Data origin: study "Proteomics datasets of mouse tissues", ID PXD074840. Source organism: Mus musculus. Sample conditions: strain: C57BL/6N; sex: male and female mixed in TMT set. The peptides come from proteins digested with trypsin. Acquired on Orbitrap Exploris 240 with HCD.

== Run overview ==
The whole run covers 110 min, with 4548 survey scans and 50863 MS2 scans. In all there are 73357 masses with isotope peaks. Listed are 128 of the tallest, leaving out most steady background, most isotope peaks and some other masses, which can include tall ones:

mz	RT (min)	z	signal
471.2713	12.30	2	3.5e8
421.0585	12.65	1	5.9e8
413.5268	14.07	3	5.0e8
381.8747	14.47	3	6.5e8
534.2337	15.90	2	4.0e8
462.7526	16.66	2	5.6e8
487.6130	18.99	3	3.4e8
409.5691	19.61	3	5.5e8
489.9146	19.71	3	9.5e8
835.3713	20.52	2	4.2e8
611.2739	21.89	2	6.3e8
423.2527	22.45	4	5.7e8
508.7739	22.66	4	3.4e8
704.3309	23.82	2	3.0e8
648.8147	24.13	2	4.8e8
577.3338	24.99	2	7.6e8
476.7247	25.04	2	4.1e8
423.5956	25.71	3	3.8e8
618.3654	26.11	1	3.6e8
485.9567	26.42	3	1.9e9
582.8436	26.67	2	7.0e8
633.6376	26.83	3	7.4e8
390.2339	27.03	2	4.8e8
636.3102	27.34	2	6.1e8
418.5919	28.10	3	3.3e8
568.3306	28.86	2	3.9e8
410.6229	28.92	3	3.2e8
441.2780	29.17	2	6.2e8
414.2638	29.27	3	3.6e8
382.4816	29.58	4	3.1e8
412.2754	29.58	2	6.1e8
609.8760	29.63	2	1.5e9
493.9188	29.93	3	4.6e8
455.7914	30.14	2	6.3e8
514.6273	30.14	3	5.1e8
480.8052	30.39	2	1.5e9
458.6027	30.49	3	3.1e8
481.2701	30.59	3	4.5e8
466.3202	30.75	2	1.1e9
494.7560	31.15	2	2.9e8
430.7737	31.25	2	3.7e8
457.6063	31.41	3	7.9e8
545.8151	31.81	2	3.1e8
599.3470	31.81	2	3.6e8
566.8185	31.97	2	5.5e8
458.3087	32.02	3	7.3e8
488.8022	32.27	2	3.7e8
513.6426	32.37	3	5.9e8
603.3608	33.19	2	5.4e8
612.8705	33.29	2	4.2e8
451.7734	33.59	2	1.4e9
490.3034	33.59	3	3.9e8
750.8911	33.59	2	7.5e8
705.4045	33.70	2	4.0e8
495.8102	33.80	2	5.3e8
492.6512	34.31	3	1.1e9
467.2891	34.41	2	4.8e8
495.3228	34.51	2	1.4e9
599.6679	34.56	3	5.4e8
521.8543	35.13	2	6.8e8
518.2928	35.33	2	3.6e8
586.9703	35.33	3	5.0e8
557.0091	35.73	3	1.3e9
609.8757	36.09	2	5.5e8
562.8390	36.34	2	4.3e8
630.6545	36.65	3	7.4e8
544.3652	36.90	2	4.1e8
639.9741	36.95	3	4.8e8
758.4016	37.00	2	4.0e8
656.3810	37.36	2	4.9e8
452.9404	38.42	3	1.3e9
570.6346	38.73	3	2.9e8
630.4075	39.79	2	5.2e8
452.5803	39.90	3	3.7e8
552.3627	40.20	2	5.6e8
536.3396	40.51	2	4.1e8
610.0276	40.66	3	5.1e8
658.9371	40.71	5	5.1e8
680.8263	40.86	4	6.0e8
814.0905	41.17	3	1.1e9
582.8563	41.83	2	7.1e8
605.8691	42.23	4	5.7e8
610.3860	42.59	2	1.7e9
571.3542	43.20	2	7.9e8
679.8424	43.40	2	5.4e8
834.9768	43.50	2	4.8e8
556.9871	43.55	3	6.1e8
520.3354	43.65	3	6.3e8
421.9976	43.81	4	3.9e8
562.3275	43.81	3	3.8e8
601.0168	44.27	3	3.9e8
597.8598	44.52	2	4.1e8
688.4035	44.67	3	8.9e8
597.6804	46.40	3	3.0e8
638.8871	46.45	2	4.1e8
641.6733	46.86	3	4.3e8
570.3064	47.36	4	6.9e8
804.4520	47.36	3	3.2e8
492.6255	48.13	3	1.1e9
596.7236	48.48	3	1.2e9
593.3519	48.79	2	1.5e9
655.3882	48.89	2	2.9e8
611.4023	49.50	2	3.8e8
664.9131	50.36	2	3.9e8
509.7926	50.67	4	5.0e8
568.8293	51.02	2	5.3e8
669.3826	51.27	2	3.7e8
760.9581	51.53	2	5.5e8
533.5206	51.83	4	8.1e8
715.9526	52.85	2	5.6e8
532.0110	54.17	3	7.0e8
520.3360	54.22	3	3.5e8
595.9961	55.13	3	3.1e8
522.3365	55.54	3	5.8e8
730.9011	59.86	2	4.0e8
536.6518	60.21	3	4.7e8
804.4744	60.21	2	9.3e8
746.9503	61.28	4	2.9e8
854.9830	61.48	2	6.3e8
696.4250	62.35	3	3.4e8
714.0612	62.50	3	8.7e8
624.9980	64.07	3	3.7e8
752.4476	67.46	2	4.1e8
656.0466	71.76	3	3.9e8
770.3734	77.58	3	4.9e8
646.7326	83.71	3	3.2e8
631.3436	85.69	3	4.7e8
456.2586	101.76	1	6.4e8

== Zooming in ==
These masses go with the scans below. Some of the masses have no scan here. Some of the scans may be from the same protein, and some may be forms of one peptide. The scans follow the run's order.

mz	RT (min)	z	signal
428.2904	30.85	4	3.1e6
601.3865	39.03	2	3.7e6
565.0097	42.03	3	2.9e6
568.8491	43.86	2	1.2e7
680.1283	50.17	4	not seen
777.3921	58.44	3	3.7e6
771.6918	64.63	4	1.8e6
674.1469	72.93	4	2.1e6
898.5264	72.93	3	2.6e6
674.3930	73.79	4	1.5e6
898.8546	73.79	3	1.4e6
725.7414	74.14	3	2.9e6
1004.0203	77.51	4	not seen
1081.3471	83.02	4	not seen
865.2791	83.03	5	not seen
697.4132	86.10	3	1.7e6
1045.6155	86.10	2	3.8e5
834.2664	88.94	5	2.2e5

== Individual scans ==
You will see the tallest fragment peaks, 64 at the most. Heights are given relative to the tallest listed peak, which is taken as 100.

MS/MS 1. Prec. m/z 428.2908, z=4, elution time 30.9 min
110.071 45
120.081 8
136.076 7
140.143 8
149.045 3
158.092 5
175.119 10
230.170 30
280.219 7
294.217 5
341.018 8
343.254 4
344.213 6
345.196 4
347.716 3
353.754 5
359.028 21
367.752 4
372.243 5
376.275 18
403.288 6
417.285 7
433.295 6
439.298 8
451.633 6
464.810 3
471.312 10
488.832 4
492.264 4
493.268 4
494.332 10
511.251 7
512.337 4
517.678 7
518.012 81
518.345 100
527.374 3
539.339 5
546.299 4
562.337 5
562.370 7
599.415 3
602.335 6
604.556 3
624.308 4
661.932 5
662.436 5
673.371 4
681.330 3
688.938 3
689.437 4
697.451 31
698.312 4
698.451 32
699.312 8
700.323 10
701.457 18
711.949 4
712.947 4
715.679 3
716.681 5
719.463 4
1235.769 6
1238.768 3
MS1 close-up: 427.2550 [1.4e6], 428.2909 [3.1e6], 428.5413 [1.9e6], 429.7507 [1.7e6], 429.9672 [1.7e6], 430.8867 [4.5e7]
Sequence: (+229.16)-K(+229.16)FVSGK(+229.16)K(+229.16) (good)
Labelled peaks:
y1 376.275
y4^2 439.298
y5^2 488.832
y6^2 562.370
b1^2 294.217
b2^2 367.752
b3^2 417.285
imm. F 120.081
cleaved tag 230.170

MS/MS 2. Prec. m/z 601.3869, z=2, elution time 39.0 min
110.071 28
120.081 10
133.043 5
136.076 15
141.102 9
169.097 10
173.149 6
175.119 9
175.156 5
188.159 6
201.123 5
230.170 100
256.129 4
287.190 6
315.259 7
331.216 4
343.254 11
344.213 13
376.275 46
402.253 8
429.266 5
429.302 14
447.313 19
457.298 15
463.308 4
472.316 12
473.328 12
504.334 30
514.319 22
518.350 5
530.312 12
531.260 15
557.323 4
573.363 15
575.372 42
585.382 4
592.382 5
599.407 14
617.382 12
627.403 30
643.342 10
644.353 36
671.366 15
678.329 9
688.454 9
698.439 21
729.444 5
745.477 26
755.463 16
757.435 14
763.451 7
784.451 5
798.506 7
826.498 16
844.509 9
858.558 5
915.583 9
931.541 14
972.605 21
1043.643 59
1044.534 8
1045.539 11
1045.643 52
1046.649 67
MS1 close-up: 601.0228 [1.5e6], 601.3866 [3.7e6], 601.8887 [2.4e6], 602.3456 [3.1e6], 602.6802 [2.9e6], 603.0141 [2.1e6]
Sequence: (+229.16)-GGLGLAGAK(+229.16) (firm)
Labelled peaks:
y1 376.275
y2 447.313
y3 504.334
y4 575.372
y5 688.454
y6 745.477
y7 858.558
y8 915.583
b1 287.190
b2 344.213
b3 457.298
b4 514.319
b5 627.403
b6 698.439
b7 755.463
b8 826.498
a3 429.302
a5 599.407
a8 798.506
precursor-H2O^2 592.382
cleaved tag 230.170

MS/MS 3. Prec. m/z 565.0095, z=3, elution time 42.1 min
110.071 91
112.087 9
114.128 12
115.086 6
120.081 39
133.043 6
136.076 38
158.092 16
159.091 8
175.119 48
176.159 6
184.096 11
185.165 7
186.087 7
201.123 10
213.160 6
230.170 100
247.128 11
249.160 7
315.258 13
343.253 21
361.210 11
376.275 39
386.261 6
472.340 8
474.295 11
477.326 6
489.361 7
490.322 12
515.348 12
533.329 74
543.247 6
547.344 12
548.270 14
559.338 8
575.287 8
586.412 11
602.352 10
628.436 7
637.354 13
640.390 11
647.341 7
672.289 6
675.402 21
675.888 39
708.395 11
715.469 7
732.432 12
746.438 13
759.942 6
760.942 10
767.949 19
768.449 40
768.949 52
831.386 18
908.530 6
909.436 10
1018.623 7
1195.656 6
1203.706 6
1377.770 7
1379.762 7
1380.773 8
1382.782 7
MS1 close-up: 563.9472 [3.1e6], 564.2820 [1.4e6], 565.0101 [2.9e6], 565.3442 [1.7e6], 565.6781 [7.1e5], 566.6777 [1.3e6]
Sequence: (+229.16)-IFGQANTSLK(+229.16)R (firm)
Labelled peaks:
y1 175.119
y6^2 474.295
y7 1018.623
y9 1203.706
y9^2 602.352
y10^2 675.888
b1 343.253
b2 490.322
b3 547.344
b4 675.402
b5 746.438
y1-NH3 158.092
y2-NH3 515.348
y3-NH3 628.436
y4-NH3 715.469
a1 315.258
precursor-NH3^3 559.338
imm. R-NH3 112.087
imm. F 120.081
cleaved tag 230.170

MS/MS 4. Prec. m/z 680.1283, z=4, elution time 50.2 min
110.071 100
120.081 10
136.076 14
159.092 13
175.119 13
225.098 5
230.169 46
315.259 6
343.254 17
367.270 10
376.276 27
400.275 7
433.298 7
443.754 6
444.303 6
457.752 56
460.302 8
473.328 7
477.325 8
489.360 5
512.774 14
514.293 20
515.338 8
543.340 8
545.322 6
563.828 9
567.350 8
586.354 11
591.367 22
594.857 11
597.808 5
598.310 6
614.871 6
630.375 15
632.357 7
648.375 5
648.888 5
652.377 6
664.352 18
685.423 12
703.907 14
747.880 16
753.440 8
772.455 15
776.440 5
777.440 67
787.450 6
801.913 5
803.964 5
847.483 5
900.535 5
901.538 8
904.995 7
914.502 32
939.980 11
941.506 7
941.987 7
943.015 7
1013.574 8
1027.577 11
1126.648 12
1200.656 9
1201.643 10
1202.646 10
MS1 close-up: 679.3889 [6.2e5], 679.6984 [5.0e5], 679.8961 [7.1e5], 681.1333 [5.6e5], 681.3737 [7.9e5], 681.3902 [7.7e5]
Sequence: (+229.16)-VAWVSHDSTVC(+57.02)LVDADK(+229.16)K(+229.16) (firm)
Labelled peaks:
y1 376.276
y2^2 367.270
y4^2 460.302
y6^2 567.350
y8^2 703.907
y9^2 753.440
y10^2 803.964
y11^2 847.483
y12^2 904.995
b2 400.275
b3 586.354
b4 685.423
b5 772.455
b7^2 512.774
b9-H2O^2 597.808
imm. H 110.071
imm. W 159.092
cleaved tag 230.169
b9-H2O^2 isotope 598.310

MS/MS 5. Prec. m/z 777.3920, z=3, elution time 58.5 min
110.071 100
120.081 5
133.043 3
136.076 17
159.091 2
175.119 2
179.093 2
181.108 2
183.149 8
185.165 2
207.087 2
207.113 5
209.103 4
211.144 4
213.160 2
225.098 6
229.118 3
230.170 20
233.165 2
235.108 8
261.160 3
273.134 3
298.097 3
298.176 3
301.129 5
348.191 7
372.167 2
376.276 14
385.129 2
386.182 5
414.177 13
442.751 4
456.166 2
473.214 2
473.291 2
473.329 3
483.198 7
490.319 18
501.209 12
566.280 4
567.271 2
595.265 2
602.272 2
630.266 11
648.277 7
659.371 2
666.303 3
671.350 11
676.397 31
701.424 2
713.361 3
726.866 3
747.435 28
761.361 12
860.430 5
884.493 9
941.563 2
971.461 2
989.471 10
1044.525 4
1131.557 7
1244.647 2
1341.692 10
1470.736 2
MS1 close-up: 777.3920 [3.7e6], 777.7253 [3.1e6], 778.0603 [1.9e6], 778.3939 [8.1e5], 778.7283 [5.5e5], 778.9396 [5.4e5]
Sequence: (+42.01)-AYHSFLVEPISC(+57.02)HAWNK(+229.16) (firm)
Labelled peaks:
y1 376.276
y2 490.319
y3 676.397
y4 747.435
y5 884.493
y5^2 442.751
y6 1044.525
y7 1131.557
y7^2 566.280
y8 1244.647
y9 1341.692
y9^2 671.350
y10 1470.736
b3 414.177
b4 501.209
b5 648.277
b6 761.361
b7 860.430
b8 989.471
y2-NH3 473.291
y3-NH3 659.371
y10-H2O^2 726.866
b4-H2O 483.198
b5-H2O 630.266
b8-H2O 971.461
a3 386.182
a4 473.214
internal-HA-CO 181.108
internal-PI-CO 183.149
internal-LV-CO 185.165
internal-HS-H2O 207.087
internal-SF-CO 207.113
internal-HA 209.103
internal-PI 211.144
internal-LV 213.160
internal-HS 225.098
internal-VE 229.118
internal-FL-CO 233.165
internal-SF 235.108
internal-FL 261.160
internal-YH-CO 273.134
internal-C(+57.02)H 298.097
internal-PIS 298.176
internal-YH 301.129
internal-SFL 348.191
internal-HSF 372.167
internal-SC(+57.02)H 385.129
internal-SC(+57.02)HA 456.166
internal-PISC(+57.02)H 595.265
internal-PISC(+57.02)HA 666.303
imm. H 110.071
imm. F 120.081
imm. C(cam) 133.043
imm. Y 136.076
imm. W 159.091
cleaved tag 230.170

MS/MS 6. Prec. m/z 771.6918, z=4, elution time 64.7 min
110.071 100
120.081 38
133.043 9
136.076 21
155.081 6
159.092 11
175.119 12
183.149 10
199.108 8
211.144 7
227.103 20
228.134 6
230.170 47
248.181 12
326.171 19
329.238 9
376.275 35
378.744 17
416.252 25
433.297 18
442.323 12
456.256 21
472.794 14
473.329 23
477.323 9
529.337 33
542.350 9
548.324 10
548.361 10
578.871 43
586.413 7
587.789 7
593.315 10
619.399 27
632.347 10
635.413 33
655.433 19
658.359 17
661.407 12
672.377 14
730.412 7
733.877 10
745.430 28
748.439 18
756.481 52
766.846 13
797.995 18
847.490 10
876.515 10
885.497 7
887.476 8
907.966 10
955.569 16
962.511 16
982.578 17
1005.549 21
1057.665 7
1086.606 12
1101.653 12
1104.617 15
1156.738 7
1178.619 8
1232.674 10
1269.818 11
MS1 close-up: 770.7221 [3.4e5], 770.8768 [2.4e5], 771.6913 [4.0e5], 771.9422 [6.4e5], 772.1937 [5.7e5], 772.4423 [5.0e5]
Sequence: (+229.16)-EK(+229.16)DILVLPLDLTDTSSHEAATK(+229.16) (firm)
Labelled peaks:
y1 376.275
y2 477.323
y3 548.361
y4 619.399
y5 748.439
y6 885.497
y15^2 907.966
b3^2 416.252
b4^2 472.794
b5 1057.665
b5^2 529.337
b6 1156.738
b6^2 578.871
b7 1269.818
b7^2 635.413
b10^2 797.995
internal-PLD 326.171
imm. H 110.071
cleaved tag 230.170

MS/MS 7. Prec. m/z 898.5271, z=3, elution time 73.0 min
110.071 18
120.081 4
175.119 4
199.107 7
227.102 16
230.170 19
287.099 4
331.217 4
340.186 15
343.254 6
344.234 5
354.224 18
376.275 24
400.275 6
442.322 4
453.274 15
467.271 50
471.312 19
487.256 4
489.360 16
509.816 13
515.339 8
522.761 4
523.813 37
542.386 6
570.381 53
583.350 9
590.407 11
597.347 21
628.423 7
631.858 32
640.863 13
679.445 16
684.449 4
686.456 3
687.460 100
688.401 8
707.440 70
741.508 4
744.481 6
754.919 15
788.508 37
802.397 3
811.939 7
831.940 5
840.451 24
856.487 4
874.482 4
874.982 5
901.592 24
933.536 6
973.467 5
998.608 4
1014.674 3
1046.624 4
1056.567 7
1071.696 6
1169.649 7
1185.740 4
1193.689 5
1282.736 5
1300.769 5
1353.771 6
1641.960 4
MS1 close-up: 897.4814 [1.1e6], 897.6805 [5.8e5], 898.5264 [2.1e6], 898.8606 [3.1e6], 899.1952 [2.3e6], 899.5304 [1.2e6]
Sequence: (+229.16)-GIAVHPELFSIDNGLLTPTLK(+229.16) (firm)
Labelled peaks:
y1 376.275
y2 489.360
y3 590.407
y4 687.460
y4^2 344.234
y5 788.508
y6 901.592
y7 1014.674
y8 1071.696
y9 1185.740
y10 1300.769
b2 400.275
b3 471.312
b4 570.381
b5 707.440
b5^2 354.224
b7 933.536
b7^2 467.271
b8 1046.624
b8^2 523.813
b9 1193.689
b9^2 597.347
b10^2 640.863
b12^2 754.919
b13^2 811.939
b14^2 840.451
b10-H2O^2 631.858
b11-H2O^2 688.401
b14-NH3^2 831.940
a4 542.386
a5 679.445
internal-TP 199.107
internal-PE 227.102
internal-DNG 287.099
internal-PEL 340.186
internal-PELF 487.256
imm. H 110.071
imm. F 120.081
cleaved tag 230.170

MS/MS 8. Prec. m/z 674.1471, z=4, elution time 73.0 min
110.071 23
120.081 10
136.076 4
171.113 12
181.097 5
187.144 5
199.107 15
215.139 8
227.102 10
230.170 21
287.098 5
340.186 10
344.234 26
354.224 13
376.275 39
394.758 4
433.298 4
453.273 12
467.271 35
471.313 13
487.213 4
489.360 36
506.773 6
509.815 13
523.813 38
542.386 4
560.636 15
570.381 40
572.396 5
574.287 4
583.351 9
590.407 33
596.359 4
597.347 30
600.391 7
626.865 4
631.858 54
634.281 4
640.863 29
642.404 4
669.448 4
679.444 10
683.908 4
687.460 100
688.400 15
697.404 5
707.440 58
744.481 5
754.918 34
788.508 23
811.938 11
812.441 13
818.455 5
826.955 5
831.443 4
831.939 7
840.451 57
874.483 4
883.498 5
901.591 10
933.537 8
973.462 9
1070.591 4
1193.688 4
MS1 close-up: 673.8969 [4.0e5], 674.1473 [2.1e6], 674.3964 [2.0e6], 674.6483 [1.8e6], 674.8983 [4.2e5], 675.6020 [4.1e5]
Same neutral mass as scan 7, at another charge and at about the same time. Shared peaks include that scan's b14^2, y1, y2, y3, y4, y4^2, y5 and y6.
Sequence: (+229.16)-GIAVHPELFSIDNGLLTPTLK(+229.16) (firm)
Labelled peaks:
y1 376.275
y2 489.360
y3 590.407
y4 687.460
y4^2 344.234
y5 788.508
y5^2 394.758
y6 901.591
b3 471.313
b4 570.381
b5 707.440
b5^2 354.224
b7 933.537
b7^2 467.271
b8^2 523.813
b9 1193.688
b9^2 597.347
b10^2 640.863
b11^2 697.404
b12^2 754.918
b13^2 811.938
b14^2 840.451
y3-H2O 572.396
y4-H2O 669.448
b10-H2O^2 631.858
b11-H2O^2 688.400
b14-H2O^2 831.443
b14-NH3^2 831.939
a4 542.386
a5 679.444
internal-AV 171.113
internal-TP-H2O 181.097
internal-LT-CO 187.144
internal-TP 199.107
internal-LT 215.139
internal-PE 227.102
internal-DNG 287.098
internal-PEL 340.186
internal-PELFS 574.287
imm. H 110.071
imm. F 120.081
cleaved tag 230.170
b13^2 isotope 812.441

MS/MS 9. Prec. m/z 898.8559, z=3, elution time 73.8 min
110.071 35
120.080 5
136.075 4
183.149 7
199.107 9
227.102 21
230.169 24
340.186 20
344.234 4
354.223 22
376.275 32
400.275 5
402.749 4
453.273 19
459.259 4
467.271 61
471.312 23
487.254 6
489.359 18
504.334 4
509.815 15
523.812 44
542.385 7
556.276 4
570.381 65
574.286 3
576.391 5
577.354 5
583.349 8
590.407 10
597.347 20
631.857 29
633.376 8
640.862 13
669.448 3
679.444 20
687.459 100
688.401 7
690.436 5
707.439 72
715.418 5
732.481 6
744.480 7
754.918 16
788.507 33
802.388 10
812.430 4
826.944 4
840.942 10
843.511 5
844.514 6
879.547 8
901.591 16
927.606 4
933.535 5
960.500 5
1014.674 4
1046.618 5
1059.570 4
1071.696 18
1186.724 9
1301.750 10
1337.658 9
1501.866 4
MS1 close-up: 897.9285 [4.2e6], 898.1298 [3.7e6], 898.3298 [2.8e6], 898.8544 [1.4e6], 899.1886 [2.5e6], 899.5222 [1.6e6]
Relative to scan 7, this peptide measures about 0.99 Da heavier. Shared peaks include scan 7's y2, y3, y4, y4^2, y5, y6, y7 and y8. Shifted by that mass, divided by the ion's charge: scan 7's b13^2 to 812.430, b14^2 to 840.942, y9 to 1186.724, y10 to 1301.750.
Sequence: (+229.16)-GIAVHPELFSIDN(+0.98)GLLTPTLK(+229.16) (firm)
Labelled peaks:
y1 376.275
y2 489.359
y3 590.407
y4 687.459
y4^2 344.234
y5 788.507
y6 901.591
y7 1014.674
y8 1071.696
y9 1186.724
y10 1301.750
y12 1501.866
b2 400.275
b3 471.312
b4 570.381
b5 707.439
b5^2 354.223
b6^2 402.749
b7 933.535
b7^2 467.271
b8 1046.618
b8^2 523.812
b9^2 597.347
b10^2 640.862
b12^2 754.918
b13^2 812.430
b14^2 840.942
y4-H2O 669.448
b10-H2O^2 631.857
b11-H2O^2 688.401
a4 542.385
a5 679.444
internal-TP 199.107
internal-PE 227.102
internal-PEL 340.186
internal-PELF 487.254
internal-PELFS 574.286
imm. H 110.071
imm. F 120.080
cleaved tag 230.169

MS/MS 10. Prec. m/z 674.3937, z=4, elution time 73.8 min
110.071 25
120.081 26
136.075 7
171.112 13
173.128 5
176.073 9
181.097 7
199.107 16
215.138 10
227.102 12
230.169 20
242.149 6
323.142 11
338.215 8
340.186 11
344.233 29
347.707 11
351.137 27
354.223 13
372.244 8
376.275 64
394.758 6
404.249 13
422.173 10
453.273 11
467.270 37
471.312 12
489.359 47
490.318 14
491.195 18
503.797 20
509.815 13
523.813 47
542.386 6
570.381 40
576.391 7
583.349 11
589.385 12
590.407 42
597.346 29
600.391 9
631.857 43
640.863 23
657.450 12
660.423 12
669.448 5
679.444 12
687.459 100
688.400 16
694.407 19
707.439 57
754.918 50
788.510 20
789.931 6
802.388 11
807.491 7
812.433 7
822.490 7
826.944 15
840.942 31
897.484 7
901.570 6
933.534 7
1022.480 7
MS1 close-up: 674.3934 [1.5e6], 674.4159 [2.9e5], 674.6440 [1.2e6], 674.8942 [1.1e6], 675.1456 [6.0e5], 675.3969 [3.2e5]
Same neutral mass as scan 9, at another charge and at about the same time. Recurring here: that scan's b13^2, b14^2, y1, y2, y3, y4, y4^2 and y5.
Sequence: (+229.16)-GIAVHPELFSIDN(+0.98)GLLTPTLK(+229.16) (firm)
Labelled peaks:
y1 376.275
y2 489.359
y3 590.407
y4 687.459
y4^2 344.233
y5 788.510
y5^2 394.758
b3 471.312
b4 570.381
b5 707.439
b5^2 354.223
b7 933.534
b7^2 467.270
b8^2 523.813
b9^2 597.346
b10^2 640.863
b12^2 754.918
b13^2 812.433
b14^2 840.942
b15^2 897.484
y4-H2O 669.448
b10-H2O^2 631.857
b11-H2O^2 688.400
a4 542.386
a5 679.444
internal-AV 171.112
internal-TP-H2O 181.097
internal-TP 199.107
internal-LT 215.138
internal-PE 227.102
internal-PEL 340.186
imm. H 110.071
imm. F 120.081
cleaved tag 230.169

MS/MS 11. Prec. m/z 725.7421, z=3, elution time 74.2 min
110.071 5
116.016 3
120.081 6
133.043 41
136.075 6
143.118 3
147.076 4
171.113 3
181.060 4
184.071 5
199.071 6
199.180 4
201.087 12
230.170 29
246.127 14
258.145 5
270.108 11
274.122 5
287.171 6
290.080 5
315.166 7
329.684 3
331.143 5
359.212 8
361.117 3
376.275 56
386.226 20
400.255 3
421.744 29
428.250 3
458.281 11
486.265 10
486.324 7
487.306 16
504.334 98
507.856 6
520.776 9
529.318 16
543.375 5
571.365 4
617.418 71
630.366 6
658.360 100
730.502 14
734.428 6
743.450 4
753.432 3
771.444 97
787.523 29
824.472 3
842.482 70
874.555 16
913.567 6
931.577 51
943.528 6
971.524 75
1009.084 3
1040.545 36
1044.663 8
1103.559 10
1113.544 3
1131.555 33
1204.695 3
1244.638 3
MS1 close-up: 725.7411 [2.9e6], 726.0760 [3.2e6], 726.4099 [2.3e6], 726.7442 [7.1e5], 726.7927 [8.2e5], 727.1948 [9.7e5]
Sequence: (+229.16)-EVAELAEC(+57.02)IGSGLIQK(+229.16) (firm)
Labelled peaks:
y1 376.275
y2 504.334
y3 617.418
y4 730.502
y5 787.523
y6 874.555
y7 931.577
y8 1044.663
y9 1204.695
b1 359.212
b2 458.281
b3 529.318
b4 658.360
b5 771.444
b6 842.482
b7 971.524
b8 1131.555
b9 1244.638
y2-H2O 486.324
y2-NH3 487.306
y7-H2O 913.567
b5-H2O 753.432
b6-H2O 824.472
b8-H2O 1113.544
a4 630.366
a5 743.450
a7 943.528
a8 1103.559
internal-VA-CO 143.118
internal-VA 171.113
internal-AE 201.087
internal-C(+57.02)I-CO 246.127
internal-IGS 258.145
internal-C(+57.02)I 274.122
internal-EC(+57.02) 290.080
internal-IGSG 315.166
internal-C(+57.02)IG 331.143
internal-AEC(+57.02) 361.117
imm. C(cam) 133.043
cleaved tag 230.170

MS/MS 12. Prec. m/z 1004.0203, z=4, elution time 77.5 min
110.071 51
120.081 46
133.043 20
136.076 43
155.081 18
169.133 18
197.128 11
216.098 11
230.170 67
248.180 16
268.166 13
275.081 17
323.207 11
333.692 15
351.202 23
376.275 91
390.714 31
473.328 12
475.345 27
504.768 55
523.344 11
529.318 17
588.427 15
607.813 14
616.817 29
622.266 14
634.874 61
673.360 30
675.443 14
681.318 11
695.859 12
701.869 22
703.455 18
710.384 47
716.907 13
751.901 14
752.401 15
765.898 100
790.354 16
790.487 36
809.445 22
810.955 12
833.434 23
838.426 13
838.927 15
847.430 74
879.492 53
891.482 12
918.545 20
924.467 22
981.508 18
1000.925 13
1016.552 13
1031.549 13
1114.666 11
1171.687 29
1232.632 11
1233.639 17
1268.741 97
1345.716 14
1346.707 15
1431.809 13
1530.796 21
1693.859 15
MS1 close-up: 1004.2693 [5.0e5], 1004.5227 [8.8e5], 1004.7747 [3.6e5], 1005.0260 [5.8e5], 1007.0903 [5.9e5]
Sequence: (+229.16)-GFFNALHSELGQYPGITFC(+57.02)NVYPGPVQSDIVK(+229.16) (firm)
Labelled peaks:
y1 376.275
y2 475.345
y3 588.427
y4 703.455
y5 790.487
y6 918.545
y8 1114.666
y9 1171.687
y10 1268.741
y10^2 634.874
y11 1431.809
b6 879.492
b7 1016.552
b9 1232.632
b9^2 616.817
b10 1345.716
b10^2 673.360
b11^2 701.869
b12 1530.796
b12^2 765.898
b13 1693.859
b13^2 847.430
b15^2 924.467
y20-NH3^2 1233.639
b9-H2O^2 607.813
b13-H2O^2 838.426
internal-PG 155.081
internal-PV-CO 169.133
internal-PV 197.128
internal-QS 216.098
internal-PGI 268.166
internal-C(+57.02)N 275.081
internal-PGPV 351.202
imm. H 110.071
imm. F 120.081
imm. C(cam) 133.043
imm. Y 136.076
cleaved tag 230.170
b13-H2O^2 isotope 838.927

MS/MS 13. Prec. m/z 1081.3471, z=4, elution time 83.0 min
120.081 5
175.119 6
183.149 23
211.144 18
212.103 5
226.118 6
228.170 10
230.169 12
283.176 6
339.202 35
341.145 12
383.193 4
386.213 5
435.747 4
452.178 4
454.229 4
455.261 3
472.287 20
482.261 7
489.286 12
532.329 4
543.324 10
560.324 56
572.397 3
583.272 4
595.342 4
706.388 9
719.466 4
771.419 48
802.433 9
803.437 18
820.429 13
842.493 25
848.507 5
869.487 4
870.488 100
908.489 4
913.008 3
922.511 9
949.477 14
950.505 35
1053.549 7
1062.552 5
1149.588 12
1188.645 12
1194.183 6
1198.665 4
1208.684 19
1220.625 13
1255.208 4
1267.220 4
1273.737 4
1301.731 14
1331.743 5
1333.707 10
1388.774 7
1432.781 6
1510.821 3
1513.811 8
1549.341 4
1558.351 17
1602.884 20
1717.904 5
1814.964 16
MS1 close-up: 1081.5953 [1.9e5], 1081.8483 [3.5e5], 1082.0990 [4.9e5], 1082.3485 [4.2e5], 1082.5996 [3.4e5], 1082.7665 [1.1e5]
Sequence: (+229.16)-TSAAPGGVPLQPQDLEFTK(+229.16)LPNGLVIASLENYAPLSR (firm)
Labelled peaks:
y1 175.119
y4 472.287
y5 543.324
y6 706.388
y7 820.429
y8 949.477
y9 1062.552
y10 1149.588
y11 1220.625
y12 1333.707
y13 1432.781
y15 1602.884
b3 489.286
b4 560.324
b7 771.419
b8 870.488
b11 1208.684
b19^2 1198.665
b20^2 1255.208
y4-NH3 455.261
y26-NH3^2 1549.341
a4 532.329
a8 842.493
internal-PL-CO 183.149
internal-PL 211.144
internal-PN 212.103
internal-QP 226.118
internal-PLQ 339.202
internal-PQD 341.145
internal-PQDL 454.229
internal-TK(+229.16)L 572.397
internal-PQDLE 583.272
internal-FTK(+229.16)L 719.466
imm. F 120.081
cleaved tag 230.169

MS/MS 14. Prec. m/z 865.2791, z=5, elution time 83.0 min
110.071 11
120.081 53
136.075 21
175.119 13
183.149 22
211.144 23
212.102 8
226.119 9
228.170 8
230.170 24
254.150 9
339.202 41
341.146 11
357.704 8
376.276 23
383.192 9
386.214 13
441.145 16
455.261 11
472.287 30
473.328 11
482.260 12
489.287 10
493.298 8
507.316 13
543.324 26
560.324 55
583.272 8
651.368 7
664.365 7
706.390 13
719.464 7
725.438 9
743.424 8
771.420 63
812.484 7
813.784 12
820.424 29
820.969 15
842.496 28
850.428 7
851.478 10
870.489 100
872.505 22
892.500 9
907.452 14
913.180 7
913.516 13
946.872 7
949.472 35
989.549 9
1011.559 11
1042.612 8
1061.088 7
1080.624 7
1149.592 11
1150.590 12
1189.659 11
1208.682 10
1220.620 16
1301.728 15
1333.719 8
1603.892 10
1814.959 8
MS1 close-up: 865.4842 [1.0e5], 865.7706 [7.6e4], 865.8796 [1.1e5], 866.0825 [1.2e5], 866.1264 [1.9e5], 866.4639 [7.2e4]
Same neutral mass as scan 13, in a different charge state and at about the same time. The peaks in common include that scan's y4, y5, y6, y7, y8, y10, y11 and y12.
Sequence: (+229.16)-TSAAPGGVPLQPQDLEFTK(+229.16)LPNGLVIASLENYAPLSR (good)
Labelled peaks:
y1 175.119
y4 472.287
y5 543.324
y6 706.390
y7 820.424
y8 949.472
y10 1149.592
y11 1220.620
y12 1333.719
b3 489.287
b4 560.324
b7 771.420
b8 870.489
b10 1080.624
b11 1208.682
y4-NH3 455.261
b19-H2O^2 1189.659
a7 743.424
a8 842.496
internal-PL-CO 183.149
internal-PL 211.144
internal-PN 212.102
internal-QP 226.119
internal-GVP 254.150
internal-PLQ 339.202
internal-PQD 341.146
internal-PQDLE 583.272
internal-FTK(+229.16)L 719.464
imm. F 120.081
imm. Y 136.075
cleaved tag 230.170
y10 isotope 1150.590
Probable second peptide in the scan: (+229.16)-LADPVFIGFC(+57.02)VLQGADC(+57.02)GAK(+229.16) [z=3] - y1 376.276, y4 664.365, b5 725.438, y6 850.428, b6 872.505, y7 907.452, b8 1042.612

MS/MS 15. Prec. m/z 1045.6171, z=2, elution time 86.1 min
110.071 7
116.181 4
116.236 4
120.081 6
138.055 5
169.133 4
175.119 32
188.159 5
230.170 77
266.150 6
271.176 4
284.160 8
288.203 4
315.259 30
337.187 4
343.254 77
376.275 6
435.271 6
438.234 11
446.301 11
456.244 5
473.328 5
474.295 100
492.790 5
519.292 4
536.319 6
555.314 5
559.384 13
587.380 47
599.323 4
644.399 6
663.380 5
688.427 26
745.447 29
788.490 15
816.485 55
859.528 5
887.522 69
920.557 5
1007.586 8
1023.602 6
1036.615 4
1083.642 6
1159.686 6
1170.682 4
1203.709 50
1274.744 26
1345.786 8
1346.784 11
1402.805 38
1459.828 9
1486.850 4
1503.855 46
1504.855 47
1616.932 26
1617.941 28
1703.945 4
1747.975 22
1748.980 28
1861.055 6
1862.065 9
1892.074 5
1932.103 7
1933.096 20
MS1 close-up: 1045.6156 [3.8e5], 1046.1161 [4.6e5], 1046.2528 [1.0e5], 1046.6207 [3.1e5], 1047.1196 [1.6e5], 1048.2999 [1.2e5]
Sequence: (+229.16)-LMITGAAPVSATVLTFLR (firm)
Labelled peaks:
y1 175.119
y2 288.203
y3 435.271
y4 536.319
y8 920.557
y9 1007.586
y11 1203.709
y12 1274.744
y13 1345.786
y14 1402.805
y15 1503.855
y16 1616.932
y17 1747.975
b1 343.254
b2 474.295
b3 587.380
b4 688.427
b5 745.447
b6 816.485
b7 887.522
b9 1083.642
b10 1170.682
y2-NH3 271.176
y4-NH3 519.292
a1 315.259
a2 446.301
a3 559.384
a6 788.490
a7 859.528
precursor-H2O^2 1036.615
internal-PVS-H2O 266.150
internal-PVS 284.160
internal-PVSAT 456.244
internal-PVSATV 555.314
imm. F 120.081
cleaved tag 230.170
y13 isotope 1346.784
y15 isotope 1504.855
y16 isotope 1617.941
y17 isotope 1748.980

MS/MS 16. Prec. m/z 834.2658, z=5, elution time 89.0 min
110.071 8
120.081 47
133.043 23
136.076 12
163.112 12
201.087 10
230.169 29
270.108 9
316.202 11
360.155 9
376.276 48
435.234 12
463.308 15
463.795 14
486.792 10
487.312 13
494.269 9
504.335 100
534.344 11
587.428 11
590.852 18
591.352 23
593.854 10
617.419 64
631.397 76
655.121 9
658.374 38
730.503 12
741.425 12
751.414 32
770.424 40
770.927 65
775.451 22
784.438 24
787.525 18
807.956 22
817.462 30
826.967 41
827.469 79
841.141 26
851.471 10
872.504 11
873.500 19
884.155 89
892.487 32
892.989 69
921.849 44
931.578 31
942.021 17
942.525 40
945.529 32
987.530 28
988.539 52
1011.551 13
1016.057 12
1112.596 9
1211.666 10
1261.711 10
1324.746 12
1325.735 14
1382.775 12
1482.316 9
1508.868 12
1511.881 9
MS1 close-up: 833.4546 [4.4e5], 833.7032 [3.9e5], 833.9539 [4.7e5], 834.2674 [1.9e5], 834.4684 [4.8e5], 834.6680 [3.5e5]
Compared with scan 11, this peptide measures about 1992.09 Da heavier. The peaks in common include scan 11's y1, y2, y3, y4, y5 and y7.
Sequence: (+229.16)-K(+229.16)PNQPYEWISYK(+229.16)EVAELAEC(+57.02)IGSGLIQK(+229.16) (firm)
Labelled peaks:
y1 376.276
y2 504.335
y3 617.419
y4 730.503
y5 787.525
y7 931.578
b1 587.428
b4^2 463.795
b6^2 593.854
b7^2 658.374
b8^2 751.414
b9^2 807.956
b10^2 851.471
b12^3 741.425
b13^3 784.438
b14^3 817.462
b15^3 841.141
b16^2 1325.735
b16^3 884.155
b17^3 921.849
b18^3 945.529
b19^2 1482.316
b19^3 988.539
y2-NH3 487.312
y20-H2O^2 1324.746
internal-AE 201.087
imm. C(cam) 133.043
imm. Y 136.076
cleaved tag 230.169
Probable second peptide in the scan: (+229.16)-FFK(+229.16)PAMPFDLMVFVTNPDGSPASK(+229.16) [z=4] - y2 463.308, y3 534.344, y4 631.397, y6 775.451, y8 987.530

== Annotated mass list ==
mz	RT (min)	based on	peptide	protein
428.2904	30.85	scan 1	(+229.16)-K(+229.16)FVSGK(+229.16)K(+229.16)	Uqcrc2
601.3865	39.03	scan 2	(+229.16)-GGLGLAGAK(+229.16)	Uqcrc2
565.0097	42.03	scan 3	(+229.16)-IFGQANTSLK(+229.16)R	Acsl1
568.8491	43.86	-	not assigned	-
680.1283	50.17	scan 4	(+229.16)-VAWVSHDSTVC(+57.02)LVDADK(+229.16)K(+229.16)	Arpc1b
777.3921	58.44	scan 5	(+42.01)-AYHSFLVEPISC(+57.02)HAWNK(+229.16)	Arpc1b
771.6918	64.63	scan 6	(+229.16)-EK(+229.16)DILVLPLDLTDTSSHEAATK(+229.16)	Dhrs7
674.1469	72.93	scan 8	(+229.16)-GIAVHPELFSIDNGLLTPTLK(+229.16)	Acsl1
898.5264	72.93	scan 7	(+229.16)-GIAVHPELFSIDNGLLTPTLK(+229.16)	Acsl1
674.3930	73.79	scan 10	(+229.16)-GIAVHPELFSIDN(+0.98)GLLTPTLK(+229.16)	Acsl1
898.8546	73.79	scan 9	(+229.16)-GIAVHPELFSIDN(+0.98)GLLTPTLK(+229.16)	Acsl1
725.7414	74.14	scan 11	(+229.16)-EVAELAEC(+57.02)IGSGLIQK(+229.16)	Acsl1
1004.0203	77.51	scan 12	(+229.16)-GFFNALHSELGQYPGITFC(+57.02)NVYPGPVQSDIVK(+229.16)	Dhrs7
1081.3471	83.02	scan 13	(+229.16)-TSAAPGGVPLQPQDLEFTK(+229.16)LPNGLVIASLENYAPLSR	Uqcrc2
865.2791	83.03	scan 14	(+229.16)-TSAAPGGVPLQPQDLEFTK(+229.16)LPNGLVIASLENYAPLSR	Uqcrc2
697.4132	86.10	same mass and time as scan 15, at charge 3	(+229.16)-LMITGAAPVSATVLTFLR	Acsl1
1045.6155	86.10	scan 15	(+229.16)-LMITGAAPVSATVLTFLR	Acsl1
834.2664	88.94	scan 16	(+229.16)-K(+229.16)PNQPYEWISYK(+229.16)EVAELAEC(+57.02)IGSGLIQK(+229.16)	Acsl1

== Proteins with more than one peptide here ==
- Scans 1, 2, 13 and 14: 3 peptides of Cytochrome b-c1 complex subunit 2, mitochondrial (Uqcrc2, Q9DB77). These scans cover residues 24-60, 242-250 and 430-436 of its 453 residues.
- Scans 3, 7, 8, 9, 10, 11, 15 and 16: 5 peptides of Long-chain-fatty-acid--CoA ligase 1 (Acsl1, P41216). These scans cover residues 114-141, 378-388, 431-448 and 656-676 of its 699 residues.
- Scans 4 and 5: 2 peptides of Actin-related protein 2/3 complex subunit 1B (Arpc1b, Q9WV32). These scans cover residues 2-18 and 217-234 of its 372 residues.
- Scans 6 and 12: 2 peptides of Dehydrogenase/reductase SDR family member 7 (Dhrs7, Q9CXR1). These scans cover residues 102-123 and 212-243 of its 338 residues.